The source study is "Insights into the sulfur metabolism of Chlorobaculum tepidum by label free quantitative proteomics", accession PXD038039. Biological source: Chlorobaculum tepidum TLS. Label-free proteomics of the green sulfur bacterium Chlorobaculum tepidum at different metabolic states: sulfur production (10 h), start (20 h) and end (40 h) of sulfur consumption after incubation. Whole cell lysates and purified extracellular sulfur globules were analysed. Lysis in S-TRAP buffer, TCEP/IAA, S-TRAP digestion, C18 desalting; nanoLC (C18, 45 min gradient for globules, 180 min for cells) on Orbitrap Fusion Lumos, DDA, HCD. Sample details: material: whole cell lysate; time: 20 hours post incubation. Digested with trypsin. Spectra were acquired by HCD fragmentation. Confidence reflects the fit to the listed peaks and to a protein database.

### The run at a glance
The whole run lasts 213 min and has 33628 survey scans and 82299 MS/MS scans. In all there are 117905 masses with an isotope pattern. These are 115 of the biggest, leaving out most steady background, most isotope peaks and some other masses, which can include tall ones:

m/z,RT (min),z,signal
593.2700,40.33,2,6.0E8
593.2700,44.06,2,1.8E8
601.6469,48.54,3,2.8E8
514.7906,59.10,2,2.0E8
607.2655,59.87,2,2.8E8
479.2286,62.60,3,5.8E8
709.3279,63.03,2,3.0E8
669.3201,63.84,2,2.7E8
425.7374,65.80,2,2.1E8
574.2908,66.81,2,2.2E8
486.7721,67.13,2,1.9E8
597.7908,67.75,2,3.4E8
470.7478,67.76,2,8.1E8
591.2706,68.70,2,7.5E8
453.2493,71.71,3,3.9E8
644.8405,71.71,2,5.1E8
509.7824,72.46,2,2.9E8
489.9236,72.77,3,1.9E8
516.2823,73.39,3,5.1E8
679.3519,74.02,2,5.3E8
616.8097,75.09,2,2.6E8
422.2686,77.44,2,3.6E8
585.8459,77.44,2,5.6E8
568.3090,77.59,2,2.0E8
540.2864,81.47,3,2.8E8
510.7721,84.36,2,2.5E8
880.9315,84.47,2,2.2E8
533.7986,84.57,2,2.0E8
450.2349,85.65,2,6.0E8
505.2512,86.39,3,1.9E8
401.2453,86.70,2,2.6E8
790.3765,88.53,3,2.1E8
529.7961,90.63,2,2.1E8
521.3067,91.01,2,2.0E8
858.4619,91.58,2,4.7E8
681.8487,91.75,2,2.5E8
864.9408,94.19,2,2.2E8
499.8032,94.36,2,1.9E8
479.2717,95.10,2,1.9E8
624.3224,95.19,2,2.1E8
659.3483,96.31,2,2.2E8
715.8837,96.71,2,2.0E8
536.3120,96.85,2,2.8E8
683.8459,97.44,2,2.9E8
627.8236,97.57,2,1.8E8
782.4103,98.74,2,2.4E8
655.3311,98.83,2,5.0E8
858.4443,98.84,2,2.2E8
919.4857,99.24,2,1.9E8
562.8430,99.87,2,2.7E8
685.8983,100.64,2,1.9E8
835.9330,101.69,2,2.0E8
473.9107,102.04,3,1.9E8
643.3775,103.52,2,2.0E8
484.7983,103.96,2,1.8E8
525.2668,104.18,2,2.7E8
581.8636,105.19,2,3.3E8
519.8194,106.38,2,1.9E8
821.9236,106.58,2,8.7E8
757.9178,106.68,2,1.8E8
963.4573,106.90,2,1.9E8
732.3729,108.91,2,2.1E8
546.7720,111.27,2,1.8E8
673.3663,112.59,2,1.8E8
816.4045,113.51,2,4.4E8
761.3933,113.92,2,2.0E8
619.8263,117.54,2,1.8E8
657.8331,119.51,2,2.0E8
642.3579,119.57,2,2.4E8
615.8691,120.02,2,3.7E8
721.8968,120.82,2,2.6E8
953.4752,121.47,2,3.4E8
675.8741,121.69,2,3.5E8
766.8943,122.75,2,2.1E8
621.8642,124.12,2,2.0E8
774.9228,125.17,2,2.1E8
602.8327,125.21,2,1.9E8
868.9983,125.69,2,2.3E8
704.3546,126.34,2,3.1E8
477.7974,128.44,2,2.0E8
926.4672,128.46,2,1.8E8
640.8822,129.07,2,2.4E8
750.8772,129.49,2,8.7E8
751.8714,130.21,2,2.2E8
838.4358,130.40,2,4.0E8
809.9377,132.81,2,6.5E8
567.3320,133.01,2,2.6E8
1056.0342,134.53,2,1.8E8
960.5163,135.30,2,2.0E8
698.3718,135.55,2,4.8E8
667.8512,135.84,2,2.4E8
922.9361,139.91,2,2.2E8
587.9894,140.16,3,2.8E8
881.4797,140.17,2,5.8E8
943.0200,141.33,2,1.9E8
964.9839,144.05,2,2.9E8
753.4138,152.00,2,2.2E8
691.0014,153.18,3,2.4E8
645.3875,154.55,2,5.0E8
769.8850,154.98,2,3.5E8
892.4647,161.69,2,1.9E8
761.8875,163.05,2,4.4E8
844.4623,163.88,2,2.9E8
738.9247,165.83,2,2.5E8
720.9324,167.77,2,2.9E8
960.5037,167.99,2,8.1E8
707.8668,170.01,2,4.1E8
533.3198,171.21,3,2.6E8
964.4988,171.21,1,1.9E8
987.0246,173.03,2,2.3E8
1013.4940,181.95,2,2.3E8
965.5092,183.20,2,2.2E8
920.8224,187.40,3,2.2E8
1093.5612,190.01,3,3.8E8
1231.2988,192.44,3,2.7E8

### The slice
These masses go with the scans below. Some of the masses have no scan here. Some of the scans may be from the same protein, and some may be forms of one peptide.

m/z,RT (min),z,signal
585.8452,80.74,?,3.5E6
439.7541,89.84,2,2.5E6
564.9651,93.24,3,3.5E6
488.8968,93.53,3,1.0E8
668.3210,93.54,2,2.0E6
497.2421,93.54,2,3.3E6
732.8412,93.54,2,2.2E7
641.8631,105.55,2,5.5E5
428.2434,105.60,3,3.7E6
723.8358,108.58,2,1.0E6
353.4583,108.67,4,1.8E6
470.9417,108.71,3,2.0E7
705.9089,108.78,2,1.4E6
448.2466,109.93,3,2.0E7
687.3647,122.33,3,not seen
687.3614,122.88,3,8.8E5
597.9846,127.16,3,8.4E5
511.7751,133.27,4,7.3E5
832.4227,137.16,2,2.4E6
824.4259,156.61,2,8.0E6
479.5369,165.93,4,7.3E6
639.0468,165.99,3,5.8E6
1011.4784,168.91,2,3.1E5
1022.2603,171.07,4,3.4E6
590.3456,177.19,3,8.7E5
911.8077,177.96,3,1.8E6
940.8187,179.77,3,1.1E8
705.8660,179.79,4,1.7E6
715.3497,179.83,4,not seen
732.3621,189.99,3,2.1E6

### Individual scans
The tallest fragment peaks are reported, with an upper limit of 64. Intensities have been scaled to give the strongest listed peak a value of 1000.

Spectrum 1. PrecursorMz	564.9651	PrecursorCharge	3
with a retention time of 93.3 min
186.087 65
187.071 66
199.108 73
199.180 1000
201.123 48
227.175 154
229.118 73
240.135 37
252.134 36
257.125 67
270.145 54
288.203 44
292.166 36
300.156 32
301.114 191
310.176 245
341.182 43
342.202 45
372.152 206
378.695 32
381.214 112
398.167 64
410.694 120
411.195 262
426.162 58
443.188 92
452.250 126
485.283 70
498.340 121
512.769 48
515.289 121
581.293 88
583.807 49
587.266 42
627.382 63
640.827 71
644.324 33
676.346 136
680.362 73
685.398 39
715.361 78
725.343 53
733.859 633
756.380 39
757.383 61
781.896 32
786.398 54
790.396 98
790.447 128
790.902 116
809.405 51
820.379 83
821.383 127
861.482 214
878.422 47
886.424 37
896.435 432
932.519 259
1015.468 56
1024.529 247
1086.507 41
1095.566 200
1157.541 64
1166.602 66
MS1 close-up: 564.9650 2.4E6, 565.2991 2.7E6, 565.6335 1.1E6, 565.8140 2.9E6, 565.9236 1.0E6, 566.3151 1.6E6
Rank 1: LIDANAAKSEVEAAYK [99%]
From: Small ribosomal subunit protein bS20 (rpsT, Q8KFR1)
Fragment matches: {"a2": 199.180, "y14^2": 733.859, "y8": 896.435, "y9": 1024.529, "y2": 310.176, "internal-DANA": 372.152, "y10": 1095.566, "internal-DAN": 301.114, "b2": 227.175, "y13^2": 676.346, "y4": 452.250, "y15^2 M+1": 790.902, "y3": 381.214, "y15^2": 790.396, "y5": 581.293, "y6": 680.362, "internal-ID": 229.118, "y12^2": 640.827, "internal-ANA": 257.125, "y11": 1166.602, "internal-DA": 187.071, "internal-AN": 186.087, "y14-NH3^2": 725.343, "y7": 809.405, "y11^2": 583.807, "y9^2": 512.769, "internal-ID-CO": 201.123, "y8-H2O": 878.422, "b3": 342.202, "y2-H2O": 292.166, "internal-IDA": 300.156}
Probably mixed in: TPAAYEPILR/2 at m/z 565.81, with b2 199.108, b3 270.145, y2 288.203, b4 341.182, y4 498.340, y5 627.382, y6 790.447, y7 861.482, y8 932.519

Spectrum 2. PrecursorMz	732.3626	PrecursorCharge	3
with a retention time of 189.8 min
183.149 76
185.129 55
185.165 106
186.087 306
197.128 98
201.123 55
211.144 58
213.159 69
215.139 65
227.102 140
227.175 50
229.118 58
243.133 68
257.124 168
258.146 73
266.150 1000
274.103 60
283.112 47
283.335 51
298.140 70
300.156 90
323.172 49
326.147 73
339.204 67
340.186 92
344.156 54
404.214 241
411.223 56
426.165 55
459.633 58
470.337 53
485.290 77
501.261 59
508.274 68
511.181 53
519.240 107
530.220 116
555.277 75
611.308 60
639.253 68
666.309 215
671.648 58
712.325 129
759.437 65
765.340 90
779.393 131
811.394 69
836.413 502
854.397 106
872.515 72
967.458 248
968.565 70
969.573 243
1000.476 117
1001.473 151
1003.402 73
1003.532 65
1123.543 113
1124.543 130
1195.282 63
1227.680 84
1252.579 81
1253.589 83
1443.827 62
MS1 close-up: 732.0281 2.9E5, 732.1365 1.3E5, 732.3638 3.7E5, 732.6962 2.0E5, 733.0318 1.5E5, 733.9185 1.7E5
Rank 1: NAASADISVIEGVMGLFDGAEK selected as M+1 [90%]
From: Cobyrinate a,c-diamide synthase (cbiA-1, Q8KDW5)
Fragment matches: {"y8": 836.413, "b2": 186.087, "y9": 967.458, "y4": 404.214, "y6": 666.309, "b3": 257.124, "y7": 779.393, "y11 M+1": 1124.543, "b8-H2O": 712.325, "b6": 530.220, "y11": 1123.543, "y5": 519.240, "internal-ADI": 300.156, "y12 M+1": 1253.589, "y12": 1252.579, "y2-H2O": 258.146, "b4-H2O": 326.147, "b9-H2O": 811.394, "internal-SAD": 274.103, "b4": 344.156}

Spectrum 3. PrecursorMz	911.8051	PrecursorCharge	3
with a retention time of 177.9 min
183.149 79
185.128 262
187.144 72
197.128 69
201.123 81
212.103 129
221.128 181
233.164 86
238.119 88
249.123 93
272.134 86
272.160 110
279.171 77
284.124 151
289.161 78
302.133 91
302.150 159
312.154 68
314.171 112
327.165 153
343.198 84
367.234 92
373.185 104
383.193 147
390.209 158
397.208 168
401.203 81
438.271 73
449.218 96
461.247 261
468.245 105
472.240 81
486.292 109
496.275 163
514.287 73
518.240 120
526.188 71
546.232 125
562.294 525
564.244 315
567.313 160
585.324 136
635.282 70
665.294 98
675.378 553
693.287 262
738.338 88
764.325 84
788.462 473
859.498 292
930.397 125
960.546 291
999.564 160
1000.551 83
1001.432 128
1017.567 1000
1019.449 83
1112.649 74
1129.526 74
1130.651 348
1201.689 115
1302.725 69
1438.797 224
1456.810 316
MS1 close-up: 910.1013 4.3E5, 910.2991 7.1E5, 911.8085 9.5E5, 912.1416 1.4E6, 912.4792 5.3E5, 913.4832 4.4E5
Rank 1: LAETVAPGFFDEPGTAIGTAILTATNR [99%]
From: VWFA domain-containing protein (CT2278, Q8KA90)
Fragment matches: {"y10": 1017.567, "y6": 675.378, "y5": 562.294, "y7": 788.462, "y11": 1130.651, "y15": 1456.810, "internal-PGFFD": 564.244, "y8": 859.498, "y9": 960.546, "internal-PGFFDE": 693.287, "b2": 185.128, "y4": 461.247, "y15-H2O": 1438.797, "b4-H2O": 397.208, "b5-H2O": 496.275, "y10-H2O": 999.564, "b6-H2O": 567.313, "internal-PGF": 302.150, "y3": 390.209, "internal-PGTA": 327.165, "internal-EPG": 284.124, "b6": 585.324, "y12": 1201.689, "b3": 314.171, "internal-TVA": 272.160, "a5": 486.292, "y3-NH3": 373.185, "internal-PGFF": 449.218, "internal-AET": 302.133, "y2-NH3": 272.134, "internal-GTAI": 343.198, "internal-AETV": 401.203, "internal-TV": 201.123, "y2": 289.161, "y11-H2O": 1112.649, "b5": 514.287, "y13": 1302.725}

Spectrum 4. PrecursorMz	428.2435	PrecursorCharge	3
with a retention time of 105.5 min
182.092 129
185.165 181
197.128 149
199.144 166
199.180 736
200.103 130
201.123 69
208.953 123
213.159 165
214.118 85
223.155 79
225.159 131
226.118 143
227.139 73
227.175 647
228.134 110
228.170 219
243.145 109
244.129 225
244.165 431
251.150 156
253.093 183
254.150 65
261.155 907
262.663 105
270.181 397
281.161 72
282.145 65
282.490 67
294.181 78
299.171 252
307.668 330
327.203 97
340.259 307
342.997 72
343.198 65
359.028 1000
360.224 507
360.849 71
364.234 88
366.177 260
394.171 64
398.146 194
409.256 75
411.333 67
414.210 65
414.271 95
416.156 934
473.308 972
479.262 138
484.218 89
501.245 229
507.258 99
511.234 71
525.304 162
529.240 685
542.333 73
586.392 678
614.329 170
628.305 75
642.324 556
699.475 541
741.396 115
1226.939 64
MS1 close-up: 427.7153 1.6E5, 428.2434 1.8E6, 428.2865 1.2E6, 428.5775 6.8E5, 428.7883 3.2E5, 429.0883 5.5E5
Rank 1: YDHLLVQAVKP [99%]
From: Bacteriochlorophyllide d C-20 methyltransferase (bchU, Q8KGE0)
Fragment matches: {"b3": 416.156, "b4": 529.240, "b5": 642.324, "y2": 244.165, "internal-DHL": 366.177, "internal-VQA": 299.171, "a4": 501.245, "b3-H2O": 398.146, "a5": 614.329, "y5-NH3": 525.304, "internal-DHLL": 479.262, "b6": 741.396, "y4": 414.271, "internal-HLL": 364.234, "y2-NH3": 227.139, "y5": 542.333, "b4-H2O": 511.234}

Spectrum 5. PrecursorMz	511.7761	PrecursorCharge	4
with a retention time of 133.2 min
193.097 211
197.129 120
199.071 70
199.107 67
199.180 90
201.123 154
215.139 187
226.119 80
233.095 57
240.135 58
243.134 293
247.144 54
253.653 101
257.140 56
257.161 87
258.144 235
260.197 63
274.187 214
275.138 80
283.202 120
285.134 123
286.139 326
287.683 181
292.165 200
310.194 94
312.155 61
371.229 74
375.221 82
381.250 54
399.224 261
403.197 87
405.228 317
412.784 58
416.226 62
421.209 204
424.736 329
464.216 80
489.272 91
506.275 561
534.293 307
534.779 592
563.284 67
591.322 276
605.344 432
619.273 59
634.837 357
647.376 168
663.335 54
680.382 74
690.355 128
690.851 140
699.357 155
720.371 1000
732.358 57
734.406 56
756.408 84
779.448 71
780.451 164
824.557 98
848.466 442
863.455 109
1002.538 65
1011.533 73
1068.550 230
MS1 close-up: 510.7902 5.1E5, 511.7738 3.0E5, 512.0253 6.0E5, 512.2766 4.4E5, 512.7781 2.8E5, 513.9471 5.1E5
Rank 1: YKEILESLGYKDVTMVR [99%]
From: Bacteriochlorophyllide d C-20 methyltransferase (bchU, Q8KGE0)
Fragment matches: {"y6": 720.371, "y9^2": 534.779, "y4": 506.275, "y7": 848.466, "y5": 605.344, "y11^2": 634.837, "y7^2": 424.736, "y3": 405.228, "b4": 534.293, "internal-EI": 243.134, "y10^2": 591.322, "internal-KE": 258.144, "y9": 1068.550, "y2": 274.187, "b3": 421.209, "b2": 292.165, "internal-EI-CO": 215.139, "b5": 647.376, "y12^2": 699.357, "internal-SL": 201.123, "y12-NH3^2": 690.851, "y12-H2O^2": 690.355, "b7": 863.455, "y2-NH3": 257.161, "b3-H2O": 403.197, "b2-NH3": 275.138, "internal-GYKD": 464.216, "internal-KEI": 371.229, "y8": 1011.533, "y7-NH3^2": 416.226, "internal-KE-H2O": 240.135, "internal-TM": 233.095}

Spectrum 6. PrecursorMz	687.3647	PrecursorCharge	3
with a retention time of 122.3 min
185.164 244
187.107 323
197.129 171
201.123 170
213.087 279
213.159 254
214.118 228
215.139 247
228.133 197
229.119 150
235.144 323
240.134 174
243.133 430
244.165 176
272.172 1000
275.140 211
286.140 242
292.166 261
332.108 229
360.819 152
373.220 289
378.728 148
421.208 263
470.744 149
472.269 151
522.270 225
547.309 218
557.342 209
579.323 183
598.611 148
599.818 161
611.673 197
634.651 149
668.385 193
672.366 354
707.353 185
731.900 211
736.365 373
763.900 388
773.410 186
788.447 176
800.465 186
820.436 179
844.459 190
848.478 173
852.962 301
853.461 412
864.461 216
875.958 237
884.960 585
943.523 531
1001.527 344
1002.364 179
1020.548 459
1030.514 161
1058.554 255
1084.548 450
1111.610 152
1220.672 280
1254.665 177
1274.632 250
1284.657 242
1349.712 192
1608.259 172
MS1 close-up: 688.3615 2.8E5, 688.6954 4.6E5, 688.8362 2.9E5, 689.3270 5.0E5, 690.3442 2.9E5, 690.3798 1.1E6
Against scan 5, this peptide measures about 16.00 Da heavier. The peaks in common include scan 5's b2 and b3. Shifted by that mass, divided by the ion's charge: scan 5's y4 to 522.270, y6 to 736.365, y7 to 864.461, y9 to 1084.548, y12^2 to 707.353.
Rank 1: YKEILESLGYKDVTM(ox)VR [99%]
From: Bacteriochlorophyllide d C-20 methyltransferase (bchU, Q8KGE0)
Fragment matches: {"y15^2": 884.960, "y9-CH4SO": 1020.548, "y9": 1084.548, "y15-CH4SO^2 M+1": 853.461, "y13^2": 763.900, "y6": 736.365, "y6-CH4SO": 672.366, "y15-CH4SO^2": 852.962, "y11-CH4SO": 1220.672, "b3": 421.208, "b2": 292.166, "y11": 1284.657, "y15-H2O^2": 875.958, "y4": 522.270, "y7": 864.461, "b2-NH3": 275.140, "y13-CH4SO^2": 731.900, "y5-CH4SO": 557.342, "y12-CH4SO": 1349.712, "y7-CH4SO": 800.465, "y12^2": 707.353, "b14^2": 820.436}

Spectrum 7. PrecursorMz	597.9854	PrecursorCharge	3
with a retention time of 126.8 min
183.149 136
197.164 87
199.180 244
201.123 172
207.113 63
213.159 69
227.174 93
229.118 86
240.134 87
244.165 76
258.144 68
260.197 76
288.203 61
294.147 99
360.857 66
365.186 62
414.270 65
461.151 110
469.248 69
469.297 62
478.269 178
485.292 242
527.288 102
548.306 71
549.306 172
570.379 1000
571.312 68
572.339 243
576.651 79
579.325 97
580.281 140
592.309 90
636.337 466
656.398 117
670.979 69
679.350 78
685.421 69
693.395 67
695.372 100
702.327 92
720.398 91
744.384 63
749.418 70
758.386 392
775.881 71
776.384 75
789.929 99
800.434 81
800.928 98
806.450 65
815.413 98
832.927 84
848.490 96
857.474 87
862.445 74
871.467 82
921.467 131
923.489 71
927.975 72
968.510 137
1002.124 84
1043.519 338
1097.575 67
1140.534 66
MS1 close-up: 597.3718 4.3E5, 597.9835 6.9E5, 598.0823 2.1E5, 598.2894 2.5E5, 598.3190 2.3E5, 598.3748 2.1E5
Rank 1: KMIDVGGGIGDISAAM(ox)LK [90%]
From: Bacteriochlorophyllide d C-20 methyltransferase (bchU, Q8KGE0)
Fragment matches: {"y6": 636.337, "b8": 758.386, "b11": 1043.519, "y6-CH4SO": 572.339, "y4": 478.269, "y5": 549.306, "y9": 921.467, "p-NH3^3": 592.309, "y9-CH4SO": 857.474, "b9": 871.467, "p-CH4SO^3": 576.651, "y2": 260.197, "y7": 749.418, "y7-CH4SO": 685.421, "y4-CH4SO": 414.270}

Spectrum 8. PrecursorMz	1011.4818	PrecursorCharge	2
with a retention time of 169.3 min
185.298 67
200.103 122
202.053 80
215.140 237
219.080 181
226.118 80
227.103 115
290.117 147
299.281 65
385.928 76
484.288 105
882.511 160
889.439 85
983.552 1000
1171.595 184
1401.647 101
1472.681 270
Rank 1: AM(ox)AFLADDFYMGLSQAVR [90%]
From: Bacteriochlorophyllide d C-20 methyltransferase (bchU, Q8KGE0)
Fragment matches: {"y13": 1472.681, "y10": 1171.595, "b2": 219.080, "b3": 290.117, "y12": 1401.647, "b3-CH4SO": 226.118}

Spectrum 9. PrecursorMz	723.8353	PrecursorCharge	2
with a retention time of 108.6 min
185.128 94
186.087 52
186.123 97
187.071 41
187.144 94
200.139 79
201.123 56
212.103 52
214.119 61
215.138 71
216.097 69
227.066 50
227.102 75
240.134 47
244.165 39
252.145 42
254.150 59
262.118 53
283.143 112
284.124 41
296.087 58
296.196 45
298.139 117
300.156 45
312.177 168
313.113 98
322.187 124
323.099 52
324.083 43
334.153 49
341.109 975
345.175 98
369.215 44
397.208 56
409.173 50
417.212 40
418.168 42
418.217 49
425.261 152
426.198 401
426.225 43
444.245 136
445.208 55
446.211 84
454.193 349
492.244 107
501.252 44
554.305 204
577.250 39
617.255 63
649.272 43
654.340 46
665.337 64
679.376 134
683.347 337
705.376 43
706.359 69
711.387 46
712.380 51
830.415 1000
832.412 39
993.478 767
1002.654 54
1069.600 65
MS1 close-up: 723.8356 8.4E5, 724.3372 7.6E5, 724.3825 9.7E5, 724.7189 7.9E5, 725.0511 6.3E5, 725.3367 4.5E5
Rank 1: (pyro)-EDNLYFEEIHR [75%]
From: Bacteriochlorophyllide d C-20 methyltransferase (bchU, Q8KGE0), if the peptide is right
Fragment matches: {"y6": 830.415, "b3": 341.109, "y7": 993.478, "a4": 426.198, "b4": 454.193, "y5": 683.347, "y4": 554.305, "y2": 312.177, "y3": 425.261, "a3": 313.113, "y5-H2O": 665.337, "b5": 617.255, "b3-H2O": 323.099, "b2": 227.066, "b3-NH3": 324.083}

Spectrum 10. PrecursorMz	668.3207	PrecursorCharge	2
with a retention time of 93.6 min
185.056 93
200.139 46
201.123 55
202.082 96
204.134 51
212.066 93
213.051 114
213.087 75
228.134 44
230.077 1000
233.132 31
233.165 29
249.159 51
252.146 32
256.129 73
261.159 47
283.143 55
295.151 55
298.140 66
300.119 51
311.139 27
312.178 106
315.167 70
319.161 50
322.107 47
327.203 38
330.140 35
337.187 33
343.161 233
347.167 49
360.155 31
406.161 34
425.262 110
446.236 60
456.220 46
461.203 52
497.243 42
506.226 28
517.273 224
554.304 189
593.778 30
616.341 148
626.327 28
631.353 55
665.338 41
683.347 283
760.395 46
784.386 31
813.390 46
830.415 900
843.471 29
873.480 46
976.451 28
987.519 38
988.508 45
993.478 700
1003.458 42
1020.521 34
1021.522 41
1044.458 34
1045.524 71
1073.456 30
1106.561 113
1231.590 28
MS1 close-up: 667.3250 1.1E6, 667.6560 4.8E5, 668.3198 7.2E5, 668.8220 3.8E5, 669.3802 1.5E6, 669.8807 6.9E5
Rank 1: DNLYFEEIHR [99%]
From: Bacteriochlorophyllide d C-20 methyltransferase (bchU, Q8KGE0)
Fragment matches: {"b2": 230.077, "y6": 830.415, "y7": 993.478, "y5": 683.347, "b3": 343.161, "y4": 554.304, "b2-NH3": 213.051, "y8": 1106.561, "y3": 425.262, "y2": 312.178, "a2": 202.082, "b2-H2O": 212.066, "a3": 315.167, "y2-NH3": 295.151, "internal-YF-CO": 283.143, "y6-NH3": 813.390, "internal-NL-CO": 200.139, "internal-NL": 228.134, "y7^2": 497.243, "y5-H2O": 665.338, "internal-FEE": 406.161, "y7-NH3": 976.451, "b4": 506.226, "internal-YF": 311.139}

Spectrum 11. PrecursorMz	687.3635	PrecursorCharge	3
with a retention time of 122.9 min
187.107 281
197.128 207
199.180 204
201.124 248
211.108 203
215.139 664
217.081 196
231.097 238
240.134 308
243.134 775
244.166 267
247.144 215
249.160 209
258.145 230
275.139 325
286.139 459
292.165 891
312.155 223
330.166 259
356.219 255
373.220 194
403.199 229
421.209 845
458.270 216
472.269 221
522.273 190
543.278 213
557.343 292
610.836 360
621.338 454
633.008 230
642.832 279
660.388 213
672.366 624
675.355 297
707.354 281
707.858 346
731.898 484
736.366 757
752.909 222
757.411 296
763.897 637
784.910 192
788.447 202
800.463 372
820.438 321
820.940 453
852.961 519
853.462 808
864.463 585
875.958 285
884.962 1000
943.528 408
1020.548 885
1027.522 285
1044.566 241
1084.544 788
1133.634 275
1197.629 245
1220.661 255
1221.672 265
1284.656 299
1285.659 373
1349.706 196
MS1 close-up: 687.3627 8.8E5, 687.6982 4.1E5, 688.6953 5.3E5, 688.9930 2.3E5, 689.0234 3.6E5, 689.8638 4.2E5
Same precursor as scan 6. Shared peaks include scan 6's y4, y6, y7, y9, y11, y12^2, y13^2 and y15^2.
Rank 1: YKEILESLGYKDVTM(ox)VR [99%]
From: Bacteriochlorophyllide d C-20 methyltransferase (bchU, Q8KGE0)
Fragment matches: {"y15^2": 884.962, "b2": 292.165, "y9-CH4SO": 1020.548, "b3": 421.209, "y15-CH4SO^2 M+1": 853.462, "y9": 1084.544, "y6": 736.366, "y13^2": 763.897, "y6-CH4SO": 672.366, "y7": 864.463, "y15-CH4SO^2": 852.961, "y13-CH4SO^2": 731.898, "y5": 621.338, "b14^2 M+1": 820.940, "y11 M+1": 1285.659, "y7-CH4SO": 800.463, "y11-CH4SO^2": 610.836, "y12^2 M+1": 707.858, "b2-NH3": 275.139, "b14^2": 820.438, "internal-SLG-H2O": 240.134, "y11": 1284.656, "y12-CH4SO^2": 675.355, "y5-CH4SO": 557.343, "y15-H2O^2": 875.958, "y8": 1027.522, "y12^2": 707.354, "y11^2": 642.832, "y10-CH4SO": 1133.634, "y11-CH4SO M+1": 1221.672, "internal-LES": 330.166, "internal-EIL": 356.219, "y11-CH4SO": 1220.661, "y10": 1197.629, "y16^3": 633.008, "internal-SLG": 258.145, "b3-H2O": 403.199, "internal-LES-H2O": 312.155, "y4-CH4SO": 458.270, "b3^2": 211.108, "y12-CH4SO": 1349.706, "y4": 522.273}

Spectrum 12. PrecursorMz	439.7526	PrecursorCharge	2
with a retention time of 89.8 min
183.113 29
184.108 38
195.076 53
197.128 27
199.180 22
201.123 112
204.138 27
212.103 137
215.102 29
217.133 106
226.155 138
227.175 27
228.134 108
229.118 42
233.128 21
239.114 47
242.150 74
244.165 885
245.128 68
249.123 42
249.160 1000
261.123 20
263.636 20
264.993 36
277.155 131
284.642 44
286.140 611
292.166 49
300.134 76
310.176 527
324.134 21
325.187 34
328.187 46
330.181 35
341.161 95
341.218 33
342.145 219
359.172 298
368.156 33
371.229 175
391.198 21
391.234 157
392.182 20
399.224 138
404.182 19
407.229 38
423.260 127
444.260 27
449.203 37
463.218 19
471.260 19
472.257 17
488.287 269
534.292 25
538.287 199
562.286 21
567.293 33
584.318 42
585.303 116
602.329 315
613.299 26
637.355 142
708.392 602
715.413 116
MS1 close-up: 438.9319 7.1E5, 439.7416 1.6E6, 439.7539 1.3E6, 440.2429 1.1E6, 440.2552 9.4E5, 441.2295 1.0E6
Rank 1: GIAVDIYK [99%]
From: Bacteriochlorophyllide d C-20 methyltransferase (bchU, Q8KGE0)
Fragment matches: {"internal-AVD": 286.140, "y6": 708.392, "y2": 310.176, "y4": 538.287, "y5": 637.355, "internal-IAVD": 399.224, "y3": 423.260, "b3": 242.150, "y2-H2O": 292.166, "internal-VDI": 328.187, "b4": 341.218, "internal-DIY": 392.182}
Probably mixed in: YINPFPK/2 at m/z 439.74, with y2 244.165, b2 277.155, b3 391.198, y3 391.234, y4 488.287, y5 602.329, y6 715.413

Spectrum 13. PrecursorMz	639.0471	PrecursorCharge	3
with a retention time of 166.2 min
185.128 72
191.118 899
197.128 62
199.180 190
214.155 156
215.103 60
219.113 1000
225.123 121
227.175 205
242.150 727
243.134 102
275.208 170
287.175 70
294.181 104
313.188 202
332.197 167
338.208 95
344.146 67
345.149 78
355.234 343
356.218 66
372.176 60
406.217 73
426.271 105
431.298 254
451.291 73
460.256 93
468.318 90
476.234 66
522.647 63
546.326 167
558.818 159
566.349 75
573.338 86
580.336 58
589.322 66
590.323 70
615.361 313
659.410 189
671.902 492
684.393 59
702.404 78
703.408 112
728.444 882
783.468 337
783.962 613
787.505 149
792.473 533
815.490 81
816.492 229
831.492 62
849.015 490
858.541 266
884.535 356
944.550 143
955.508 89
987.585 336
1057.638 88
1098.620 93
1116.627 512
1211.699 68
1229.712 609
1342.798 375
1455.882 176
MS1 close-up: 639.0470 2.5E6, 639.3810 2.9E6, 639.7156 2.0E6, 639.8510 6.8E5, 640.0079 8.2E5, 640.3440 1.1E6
Rank 1: FAIQLLLEEAKLDGVKK [99%]
From: Bacteriochlorophyllide d C-20 methyltransferase (bchU, Q8KGE0)
Fragment matches: {"b2": 219.113, "a2": 191.118, "y13^2": 728.444, "internal-IQ": 242.150, "y14-NH3^2": 783.962, "y11": 1229.712, "y14^2": 792.473, "y10": 1116.627, "y12^2": 671.902, "y15^2": 849.015, "y12": 1342.798, "y16^2": 884.535, "internal-IQL": 355.234, "y14-H2O^2": 783.468, "y9": 987.585, "y11^2": 615.361, "y8": 858.541, "y4": 431.298, "internal-LL": 227.175, "internal-AIQ": 313.188, "internal-LL-CO": 199.180, "y6": 659.410, "y13": 1455.882, "y2": 275.208, "y5": 546.326, "b3": 332.197, "y10^2": 558.818, "internal-IQ-CO": 214.155, "y7": 787.505, "internal-LE-H2O": 225.123, "internal-AIQL": 426.271, "internal-LE": 243.134, "internal-LLE-H2O": 338.208, "y10-H2O": 1098.620, "b4": 460.256, "internal-IQLL": 468.318, "b5": 573.338, "y15^3": 566.349, "internal-AI": 185.128, "y11-H2O": 1211.699, "internal-LLE": 356.218, "internal-LEE": 372.176}

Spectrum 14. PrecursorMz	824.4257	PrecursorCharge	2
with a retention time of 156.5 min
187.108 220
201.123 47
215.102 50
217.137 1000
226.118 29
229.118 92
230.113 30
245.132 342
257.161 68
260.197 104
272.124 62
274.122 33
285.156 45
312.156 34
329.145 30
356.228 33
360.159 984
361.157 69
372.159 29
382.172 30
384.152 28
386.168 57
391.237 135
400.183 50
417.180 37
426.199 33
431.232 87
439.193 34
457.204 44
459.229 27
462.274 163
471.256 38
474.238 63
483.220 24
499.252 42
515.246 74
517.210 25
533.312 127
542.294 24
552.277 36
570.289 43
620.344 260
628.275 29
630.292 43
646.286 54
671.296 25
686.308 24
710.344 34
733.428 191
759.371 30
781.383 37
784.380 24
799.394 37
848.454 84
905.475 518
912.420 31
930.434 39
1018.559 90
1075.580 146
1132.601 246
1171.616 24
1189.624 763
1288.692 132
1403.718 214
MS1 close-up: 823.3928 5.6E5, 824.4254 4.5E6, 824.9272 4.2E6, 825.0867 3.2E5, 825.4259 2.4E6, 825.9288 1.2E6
Rank 1: MIDVGGGIGDISAAMLK [99%]
From: Bacteriochlorophyllide d C-20 methyltransferase (bchU, Q8KGE0)
Fragment matches: {"a2": 217.137, "b3": 360.159, "y13": 1189.624, "y9": 905.475, "b2": 245.132, "y6": 620.344, "y12": 1132.601, "internal-DV-CO": 187.108, "y15": 1403.718, "y7": 733.428, "y4": 462.274, "y11": 1075.580, "y3": 391.237, "y14": 1288.692, "y5": 533.312, "y2": 260.197, "internal-ID": 229.118, "y10": 1018.559, "a4": 431.232, "y8": 848.454, "internal-DVG": 272.124, "internal-DV": 215.102, "internal-IS": 201.123, "internal-GGGI": 285.156, "b7": 630.292, "internal-AAM": 274.122, "internal-SAA": 230.113, "internal-DVGG": 329.145, "b4": 459.229, "y13-H2O": 1171.616}

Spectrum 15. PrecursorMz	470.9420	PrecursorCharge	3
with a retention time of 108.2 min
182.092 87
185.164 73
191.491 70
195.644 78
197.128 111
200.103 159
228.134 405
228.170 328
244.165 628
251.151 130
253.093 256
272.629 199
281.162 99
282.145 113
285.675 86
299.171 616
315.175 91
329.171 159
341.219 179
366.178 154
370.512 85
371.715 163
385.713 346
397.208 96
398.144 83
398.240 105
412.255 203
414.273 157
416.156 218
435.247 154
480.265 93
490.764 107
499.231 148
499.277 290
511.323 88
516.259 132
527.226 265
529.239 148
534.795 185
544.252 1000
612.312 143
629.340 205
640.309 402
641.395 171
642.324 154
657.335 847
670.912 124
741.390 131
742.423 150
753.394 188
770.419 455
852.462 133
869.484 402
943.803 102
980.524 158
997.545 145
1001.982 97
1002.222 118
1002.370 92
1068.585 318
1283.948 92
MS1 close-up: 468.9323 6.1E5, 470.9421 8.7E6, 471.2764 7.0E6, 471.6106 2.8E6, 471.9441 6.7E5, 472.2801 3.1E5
Relative to scan 4, this peptide measures about 128.10 Da heavier. Recurring here: that scan's y2 and y4. Shifted by that mass: that scan's b3 to 544.252 (b4 here), b4 to 657.335 (b5 here), b5 to 770.419 (b6 here), b6 to 869.484 (b7 here).
Rank 1: KYDHLLVQAVKP [99%]
From: Bacteriochlorophyllide d C-20 methyltransferase (bchU, Q8KGE0)
Fragment matches: {"b4": 544.252, "b5": 657.335, "y2": 244.165, "internal-VQA": 299.171, "b6": 770.419, "internal-VQ": 228.134, "b5-NH3": 640.309, "b7": 869.484, "b6^2": 385.713, "internal-VK": 228.170, "b9": 1068.585, "b8^2": 499.277, "b4-NH3": 527.226, "internal-DH": 253.093, "internal-YDH": 416.156, "a5": 629.340, "internal-LVQA": 412.255, "b4^2": 272.629, "b6-NH3": 753.394, "b9^2": 534.795, "internal-LVQ": 341.219, "y6": 641.395, "b5^2": 329.171, "internal-QA": 200.103, "b8-NH3": 980.524, "y4": 414.273, "internal-DHL": 366.178, "b7^2": 435.247, "a6": 742.423, "internal-YDHL": 529.239, "b8": 997.545, "b7-NH3": 852.462, "a4": 516.259, "internal-HL": 251.151, "b8-NH3^2": 490.764, "internal-VQAV": 398.240}

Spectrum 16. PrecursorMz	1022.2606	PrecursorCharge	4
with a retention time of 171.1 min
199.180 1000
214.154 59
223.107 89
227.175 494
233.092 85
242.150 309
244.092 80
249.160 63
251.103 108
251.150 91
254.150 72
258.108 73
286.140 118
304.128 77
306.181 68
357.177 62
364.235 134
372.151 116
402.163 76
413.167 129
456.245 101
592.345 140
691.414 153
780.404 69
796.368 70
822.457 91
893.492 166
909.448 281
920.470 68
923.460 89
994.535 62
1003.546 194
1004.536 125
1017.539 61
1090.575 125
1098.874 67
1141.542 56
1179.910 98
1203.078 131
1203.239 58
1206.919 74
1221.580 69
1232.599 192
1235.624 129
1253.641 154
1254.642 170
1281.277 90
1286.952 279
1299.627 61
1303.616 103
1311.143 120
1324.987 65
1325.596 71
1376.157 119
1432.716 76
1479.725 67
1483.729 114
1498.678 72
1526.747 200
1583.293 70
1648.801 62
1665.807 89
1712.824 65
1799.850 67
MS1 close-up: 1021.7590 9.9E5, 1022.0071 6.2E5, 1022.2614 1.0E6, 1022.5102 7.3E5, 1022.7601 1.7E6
Rank 1: LLILDM(ox)VIDDPENPNFDYLSHYILGAGM(ox)PFSVLGFK [60%]
From: Bacteriochlorophyllide d C-20 methyltransferase (bchU, Q8KGE0), if the peptide is right
Fragment matches: {"a2": 199.180, "b2": 227.175, "internal-LGA": 242.150, "b11": 1254.642, "y17^2": 920.470, "b13-H2O": 1479.725, "y35^3": 1324.987}

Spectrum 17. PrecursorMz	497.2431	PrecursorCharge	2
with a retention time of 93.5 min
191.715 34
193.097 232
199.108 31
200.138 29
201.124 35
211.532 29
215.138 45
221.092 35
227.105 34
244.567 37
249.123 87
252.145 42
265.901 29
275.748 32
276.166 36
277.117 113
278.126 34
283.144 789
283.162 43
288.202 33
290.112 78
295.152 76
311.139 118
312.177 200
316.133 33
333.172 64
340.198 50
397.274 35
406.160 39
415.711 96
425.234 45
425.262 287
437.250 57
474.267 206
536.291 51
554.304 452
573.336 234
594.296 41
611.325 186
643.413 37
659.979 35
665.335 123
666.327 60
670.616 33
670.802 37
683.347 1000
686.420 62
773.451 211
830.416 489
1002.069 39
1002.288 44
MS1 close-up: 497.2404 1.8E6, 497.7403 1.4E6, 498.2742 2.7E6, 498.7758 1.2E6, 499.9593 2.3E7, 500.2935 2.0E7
Against scan 10, the neutral mass is about 342.16 Da lighter. The two peak together, so the shorter may have broken off the longer in the ion source. Recurring here: scan 10's y2, y3, y4, y5 and y6.
Rank 1: YFEEIHR [99%]
From: Bacteriochlorophyllide d C-20 methyltransferase (bchU, Q8KGE0)
Fragment matches: {"y5": 683.347, "a2": 283.144, "y6": 830.416, "y4": 554.304, "y3": 425.262, "y2": 312.177, "y5-H2O": 665.335, "b2": 311.139, "internal-FE": 277.117, "y6^2": 415.711, "internal-FE-CO": 249.123, "y2-NH3": 295.152, "y5-H2O^2": 333.172, "y5-NH3": 666.327, "y4-H2O": 536.291, "internal-FEE": 406.160}

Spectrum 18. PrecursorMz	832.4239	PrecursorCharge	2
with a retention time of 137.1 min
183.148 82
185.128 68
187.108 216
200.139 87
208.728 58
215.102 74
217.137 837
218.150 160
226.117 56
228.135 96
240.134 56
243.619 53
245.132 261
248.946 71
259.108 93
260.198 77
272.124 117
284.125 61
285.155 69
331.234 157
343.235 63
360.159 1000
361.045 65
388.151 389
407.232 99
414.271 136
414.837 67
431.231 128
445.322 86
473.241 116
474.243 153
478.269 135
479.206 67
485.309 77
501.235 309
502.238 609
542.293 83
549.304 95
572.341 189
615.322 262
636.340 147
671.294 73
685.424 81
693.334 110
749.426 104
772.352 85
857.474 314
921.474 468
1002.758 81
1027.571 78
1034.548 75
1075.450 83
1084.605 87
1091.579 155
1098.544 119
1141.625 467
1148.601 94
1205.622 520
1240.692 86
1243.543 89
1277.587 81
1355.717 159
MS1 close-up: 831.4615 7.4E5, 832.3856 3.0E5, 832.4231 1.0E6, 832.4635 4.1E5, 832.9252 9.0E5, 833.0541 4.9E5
Compared with scan 14, the neutral mass is about 16.00 Da heavier. Recurring here: scan 14's b2, b3 and y2. Moved by the same mass: that scan's y3 to 407.232, y4 to 478.269, y5 to 549.304, y6 to 636.340, y7 to 749.426.
Rank 1: MIDVGGGIGDISAAM(ox)LK [99%]
From: Bacteriochlorophyllide d C-20 methyltransferase (bchU, Q8KGE0)
Fragment matches: {"b3": 360.159, "a2": 217.137, "y13": 1205.622, "y9": 921.474, "y13-CH4SO": 1141.625, "y9-CH4SO": 857.474, "b2": 245.132, "y6-CH4SO": 572.341, "y15-CH4SO": 1355.717, "y11": 1091.579, "y6": 636.340, "y4-CH4SO": 414.271, "y4": 478.269, "internal-DVG": 272.124, "y7": 749.426, "y3": 407.232, "internal-GGI": 228.135, "y5": 549.304, "y12": 1148.601, "y12-CH4SO": 1084.605, "y14-CH4SO": 1240.692, "y7-CH4SO": 685.424, "y5-CH4SO": 485.309, "y2": 260.198, "y10": 1034.548, "internal-GGGI": 285.155, "y3-CH4SO": 343.235}

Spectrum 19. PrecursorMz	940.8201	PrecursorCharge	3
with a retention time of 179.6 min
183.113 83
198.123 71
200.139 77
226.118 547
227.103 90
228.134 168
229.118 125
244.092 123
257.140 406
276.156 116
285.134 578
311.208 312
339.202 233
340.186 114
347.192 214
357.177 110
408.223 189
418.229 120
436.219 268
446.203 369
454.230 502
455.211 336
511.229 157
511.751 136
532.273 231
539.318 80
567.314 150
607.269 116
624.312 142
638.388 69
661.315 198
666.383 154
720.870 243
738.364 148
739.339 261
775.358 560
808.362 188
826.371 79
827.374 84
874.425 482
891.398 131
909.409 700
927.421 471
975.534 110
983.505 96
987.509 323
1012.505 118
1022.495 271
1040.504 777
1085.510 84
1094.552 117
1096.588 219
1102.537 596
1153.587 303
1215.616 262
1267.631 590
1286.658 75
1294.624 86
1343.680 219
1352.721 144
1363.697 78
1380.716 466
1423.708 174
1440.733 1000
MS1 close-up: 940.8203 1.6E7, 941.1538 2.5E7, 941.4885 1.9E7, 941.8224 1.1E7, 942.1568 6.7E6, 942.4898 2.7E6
Rank 1: HFPELDSTILNLPGAIDLVNENAAEK [99%]
From: Bacteriochlorophyllide d C-20 methyltransferase (bchU, Q8KGE0)
Fragment matches: {"y14": 1440.733, "b9": 1040.504, "b8-H2O": 909.409, "y10": 1102.537, "b11": 1267.631, "b2": 285.134, "y7": 775.358, "internal-PGA": 226.118, "internal-PGAID": 454.230, "y8": 874.425, "b8": 927.421, "b12": 1380.716, "a2": 257.140, "b8-H2O^2": 455.211, "y9": 987.509, "b10": 1153.587, "b9-H2O": 1022.495, "y11": 1215.616, "b6": 739.339, "y14^2": 720.870, "internal-LPGA": 339.202, "y5": 532.273, "y13": 1343.680, "y3": 347.192, "y6": 661.315, "b7-H2O": 808.362, "y14-NH3": 1423.708, "internal-LN": 228.134, "b4": 511.229, "internal-PGAIDL": 567.314, "a12": 1352.721, "b5": 624.312, "b9-H2O^2": 511.751, "internal-LD": 229.118, "internal-NE": 244.092, "y4": 418.229, "a9": 1012.505, "y2": 276.156, "internal-PEL": 340.186, "internal-GAID": 357.177, "internal-PE": 227.103, "y10-NH3": 1085.510, "b7": 826.371, "b12-NH3": 1363.697, "internal-LN-CO": 200.139, "y12": 1286.658}

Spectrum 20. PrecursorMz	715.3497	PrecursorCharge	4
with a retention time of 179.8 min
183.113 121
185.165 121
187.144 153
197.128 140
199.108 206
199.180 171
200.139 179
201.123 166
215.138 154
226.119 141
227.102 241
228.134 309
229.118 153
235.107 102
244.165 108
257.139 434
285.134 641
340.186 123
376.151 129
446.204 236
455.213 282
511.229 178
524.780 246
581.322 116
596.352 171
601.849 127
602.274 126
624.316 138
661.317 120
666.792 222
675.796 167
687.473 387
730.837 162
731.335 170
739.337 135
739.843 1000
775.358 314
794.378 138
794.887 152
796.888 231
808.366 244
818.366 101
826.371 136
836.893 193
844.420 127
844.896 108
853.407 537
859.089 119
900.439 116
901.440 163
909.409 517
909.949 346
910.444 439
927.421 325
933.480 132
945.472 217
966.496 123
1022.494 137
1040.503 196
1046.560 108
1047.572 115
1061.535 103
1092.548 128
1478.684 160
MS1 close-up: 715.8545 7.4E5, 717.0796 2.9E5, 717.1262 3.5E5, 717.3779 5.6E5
Rank 1: HFPELDSTILNLPGAIDLVNENAAEK with a calcium ion in place of two protons (+37.947 Da); the site is not settled [40%]
From: Bacteriochlorophyllide d C-20 methyltransferase (bchU, Q8KGE0), if the peptide is right
Fragment matches: {"y14^2": 739.843, "b2": 285.134, "y16^2": 853.407, "b8-H2O": 909.409, "y17^2 M+1": 910.444, "a2": 257.139, "y17^2": 909.949, "b8": 927.421, "y7": 775.358, "internal-LN": 228.134, "b8-H2O^2": 455.213, "b7-H2O": 808.366, "internal-PE": 227.102, "internal-PE-CO": 199.108, "b9": 1040.503, "internal-LN-CO": 200.139, "b4": 511.229, "y14-NH3^2": 731.335, "internal-LD-CO": 201.123, "y17-NH3^2": 901.440, "y14-H2O^2": 730.837, "y14": 1478.684, "internal-TI": 215.138, "internal-TI-CO": 187.144, "internal-LD": 229.118, "internal-PGA": 226.119, "internal-TI-H2O": 197.128, "b5": 624.316, "b9-H2O": 1022.494, "b7": 826.371, "b6": 739.337, "internal-PEL": 340.186, "y18^2": 966.496, "y6": 661.317, "y16-NH3^2": 844.896}

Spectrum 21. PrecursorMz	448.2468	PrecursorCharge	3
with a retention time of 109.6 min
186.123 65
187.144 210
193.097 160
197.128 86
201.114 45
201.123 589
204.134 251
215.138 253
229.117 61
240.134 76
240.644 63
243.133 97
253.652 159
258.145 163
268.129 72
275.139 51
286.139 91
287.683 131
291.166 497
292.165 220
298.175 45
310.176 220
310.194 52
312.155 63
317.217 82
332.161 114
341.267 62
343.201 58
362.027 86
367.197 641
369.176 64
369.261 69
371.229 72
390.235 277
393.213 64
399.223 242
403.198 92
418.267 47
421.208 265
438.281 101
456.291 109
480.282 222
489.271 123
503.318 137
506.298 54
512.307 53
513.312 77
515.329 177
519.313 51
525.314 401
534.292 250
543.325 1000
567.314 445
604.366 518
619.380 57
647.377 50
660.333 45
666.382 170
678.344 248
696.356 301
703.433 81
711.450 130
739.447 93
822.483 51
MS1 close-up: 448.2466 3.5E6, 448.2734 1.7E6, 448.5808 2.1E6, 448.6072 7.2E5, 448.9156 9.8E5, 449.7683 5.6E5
Against scan 5, the neutral mass is about 701.36 Da lighter. Recurring here: scan 5's b2, b3, b4 and b5. Shifted by that mass, divided by the ion's charge: scan 5's y8 to 310.176 (y2 here), y9 to 367.197 (y3 here), y10^2 to 240.644 (y4^2 here).
Rank 1: YKEILESLGYK [99%]
From: Bacteriochlorophyllide d C-20 methyltransferase (bchU, Q8KGE0)
Fragment matches: {"y3": 367.197, "y5": 567.314, "y6": 696.356, "b3": 421.208, "b4": 534.292, "y6-H2O": 678.344, "y4": 480.282, "y2": 310.176, "b2": 292.165, "internal-SLG": 258.145, "b3-H2O": 403.198, "internal-SLG-H2O": 240.134, "internal-KEI": 371.229, "a3": 393.213, "y4^2": 240.644, "a5": 619.380, "a4": 506.298, "b2-NH3": 275.139, "b5": 647.377}
Probably mixed in: RLVSSPVTLVSGK/3 at m/z 448.27, with y2 204.134, y3 291.166, b3 369.261, y4 390.235, b4 456.291, y5 503.318, b5 543.325, y6 604.366, y7 703.433, b7 739.447

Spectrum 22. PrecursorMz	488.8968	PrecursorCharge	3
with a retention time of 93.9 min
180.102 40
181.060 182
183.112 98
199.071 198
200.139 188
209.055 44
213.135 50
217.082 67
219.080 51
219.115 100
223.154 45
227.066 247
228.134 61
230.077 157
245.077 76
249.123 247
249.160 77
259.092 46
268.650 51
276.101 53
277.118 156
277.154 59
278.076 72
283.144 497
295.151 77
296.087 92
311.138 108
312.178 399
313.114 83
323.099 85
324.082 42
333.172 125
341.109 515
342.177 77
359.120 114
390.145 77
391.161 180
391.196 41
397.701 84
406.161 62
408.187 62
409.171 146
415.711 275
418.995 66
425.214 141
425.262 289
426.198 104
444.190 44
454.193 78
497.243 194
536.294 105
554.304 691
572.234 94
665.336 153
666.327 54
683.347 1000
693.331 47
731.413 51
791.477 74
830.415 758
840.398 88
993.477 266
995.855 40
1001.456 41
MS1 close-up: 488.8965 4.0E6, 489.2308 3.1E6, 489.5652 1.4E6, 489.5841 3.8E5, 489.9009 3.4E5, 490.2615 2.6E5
Relative to scan 10, the neutral mass is about 129.04 Da heavier. The two peak together, so the shorter may have broken off the longer in the ion source. The peaks in common include that scan's y2, y3, y4, y5, y6, y7 and y7^2. Moved by the same mass: that scan's b2 to 359.120 (b3 here).
Rank 1: EDNLYFEEIHR [99%]
From: Bacteriochlorophyllide d C-20 methyltransferase (bchU, Q8KGE0)
Fragment matches: {"y5": 683.347, "y6": 830.415, "y4": 554.304, "b3-H2O": 341.109, "internal-YF-CO": 283.144, "y2": 312.178, "y3": 425.262, "y6^2": 415.711, "y7": 993.477, "b2-H2O": 227.066, "internal-FE-CO": 249.123, "y7^2": 497.243, "internal-NL-CO": 200.139, "internal-DN": 230.077, "internal-FE": 277.118, "y5-H2O": 665.336, "y5-H2O^2": 333.172, "b3": 359.120, "internal-YF": 311.138, "y4-H2O": 536.294, "b4-H2O": 454.193, "y5^2": 342.177, "y2-NH3": 295.151, "internal-LY-CO": 249.160, "b2": 245.077, "a2": 217.082, "internal-FEE": 406.161, "internal-NL": 228.134, "internal-LY": 277.154, "y5-NH3": 666.327, "y4-H2O^2": 268.650, "y3^2": 213.135, "internal-EE": 259.092, "internal-NLY": 391.196}

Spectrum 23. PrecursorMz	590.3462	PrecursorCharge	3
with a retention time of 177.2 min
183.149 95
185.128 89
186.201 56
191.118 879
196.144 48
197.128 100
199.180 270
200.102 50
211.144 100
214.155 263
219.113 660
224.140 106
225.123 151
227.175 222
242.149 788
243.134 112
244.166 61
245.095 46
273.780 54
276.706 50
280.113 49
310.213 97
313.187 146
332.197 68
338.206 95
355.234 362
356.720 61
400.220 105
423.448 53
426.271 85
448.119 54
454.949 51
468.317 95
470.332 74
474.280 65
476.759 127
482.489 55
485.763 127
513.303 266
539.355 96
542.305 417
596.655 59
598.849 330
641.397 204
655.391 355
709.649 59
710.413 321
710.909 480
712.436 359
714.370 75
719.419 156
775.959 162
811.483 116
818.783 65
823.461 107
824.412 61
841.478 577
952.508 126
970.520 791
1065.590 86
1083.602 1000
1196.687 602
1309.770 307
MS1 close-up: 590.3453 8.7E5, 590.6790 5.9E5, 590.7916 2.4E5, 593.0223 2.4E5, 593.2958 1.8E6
Against scan 13, this peptide measures about 146.10 Da lighter. The peaks in common include scan 13's b2 and b3. Shifted by that mass: scan 13's y5 to 400.220 (y4 here), y6 to 513.303 (y5 here), y7 to 641.397 (y6 here), y8 to 712.436 (y7 here), y9 to 841.478 (y8 here).
Rank 1: FAIQLLLEEAKLD(-h2o)GVK [85%]
From: Bacteriochlorophyllide d C-20 methyltransferase (bchU, Q8KGE0)
Fragment matches: {"y10": 1083.602, "a2": 191.118, "y9": 970.520, "internal-IQ": 242.149, "b2": 219.113, "y11": 1196.687, "y8": 841.478, "y13-NH3^2": 710.909, "y10^2": 542.305, "internal-IQL": 355.234, "y7": 712.436, "y12^2": 655.391, "y11^2": 598.849, "y13-H2O^2": 710.413, "y12": 1309.770, "internal-LL-CO": 199.180, "y5": 513.303, "internal-IQ-CO": 214.155, "internal-LL": 227.175, "y6": 641.397, "y14^2": 775.959, "y13^2": 719.419, "internal-LE-H2O": 225.123, "internal-AIQ": 313.187, "y9^2": 485.763, "y9-H2O^2": 476.759, "y9-H2O": 952.508, "y15^2": 811.483, "internal-LE": 243.134, "y8-H2O": 823.461, "y4": 400.220, "internal-IQLL": 468.317, "internal-AI": 185.128, "y10-H2O": 1065.590, "internal-AIQL": 426.271, "b3": 332.197, "y7^2": 356.720}

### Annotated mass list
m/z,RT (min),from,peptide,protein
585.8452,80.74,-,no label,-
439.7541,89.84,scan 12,GIAVDIYK,bchU
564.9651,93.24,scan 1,LIDANAAKSEVEAAYK,rpsT
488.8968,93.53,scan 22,EDNLYFEEIHR,bchU
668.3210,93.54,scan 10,DNLYFEEIHR,bchU
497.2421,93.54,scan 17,YFEEIHR,bchU
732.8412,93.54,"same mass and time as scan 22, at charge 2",EDNLYFEEIHR,bchU
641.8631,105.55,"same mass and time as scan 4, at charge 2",YDHLLVQAVKP,bchU
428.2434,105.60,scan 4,YDHLLVQAVKP,bchU
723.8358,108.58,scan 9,(pyro)-EDNLYFEEIHR (uncertain),"bchU, if the peptide is right"
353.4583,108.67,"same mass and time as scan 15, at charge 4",KYDHLLVQAVKP,bchU
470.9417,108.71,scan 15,KYDHLLVQAVKP,bchU
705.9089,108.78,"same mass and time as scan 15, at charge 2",KYDHLLVQAVKP,bchU
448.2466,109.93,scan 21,YKEILESLGYK,bchU
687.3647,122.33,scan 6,YKEILESLGYKDVTM(ox)VR,bchU
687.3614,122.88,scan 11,YKEILESLGYKDVTM(ox)VR,bchU
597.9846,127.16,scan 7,KMIDVGGGIGDISAAM(ox)LK,bchU
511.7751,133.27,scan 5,YKEILESLGYKDVTMVR,bchU
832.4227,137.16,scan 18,MIDVGGGIGDISAAM(ox)LK,bchU
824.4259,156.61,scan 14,MIDVGGGIGDISAAMLK,bchU
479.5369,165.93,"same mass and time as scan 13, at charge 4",FAIQLLLEEAKLDGVKK,bchU
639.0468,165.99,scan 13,FAIQLLLEEAKLDGVKK,bchU
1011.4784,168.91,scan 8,AM(ox)AFLADDFYMGLSQAVR,bchU
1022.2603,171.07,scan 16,LLILDM(ox)VIDDPENPNFDYLSHYILGAGM(ox)PFSVLGFK (uncertain),"bchU, if the peptide is right"
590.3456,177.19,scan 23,FAIQLLLEEAKLD(-h2o)GVK,bchU
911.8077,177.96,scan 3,LAETVAPGFFDEPGTAIGTAILTATNR,VWFA domain-containing protein (Q8KA90)
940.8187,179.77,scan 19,HFPELDSTILNLPGAIDLVNENAAEK,bchU
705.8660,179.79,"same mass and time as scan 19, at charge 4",HFPELDSTILNLPGAIDLVNENAAEK,bchU
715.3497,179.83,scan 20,HFPELDSTILNLPGAIDLVNENAAEK + a calcium ion in place of two protons (+37.947 Da) (site open) (only a guess),"bchU, if the peptide is right"
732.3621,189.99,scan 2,NAASADISVIEGVMGLFDGAEK selected as M+1,cbiA-1

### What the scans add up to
- Scans 4, 5, 6, 7, 8, 10, 11, 12, 13, 14, 15, 17, 18, 19, 21, 22 and 23: 14 peptides of Bacteriochlorophyllide d C-20 methyltransferase (bchU, Q8KGE0). These scans cover residues 107-124, 141-151, 156-215, 223-230 and 310-338 of its 338 residues. Scans 9, 16 and 20 may belong here too.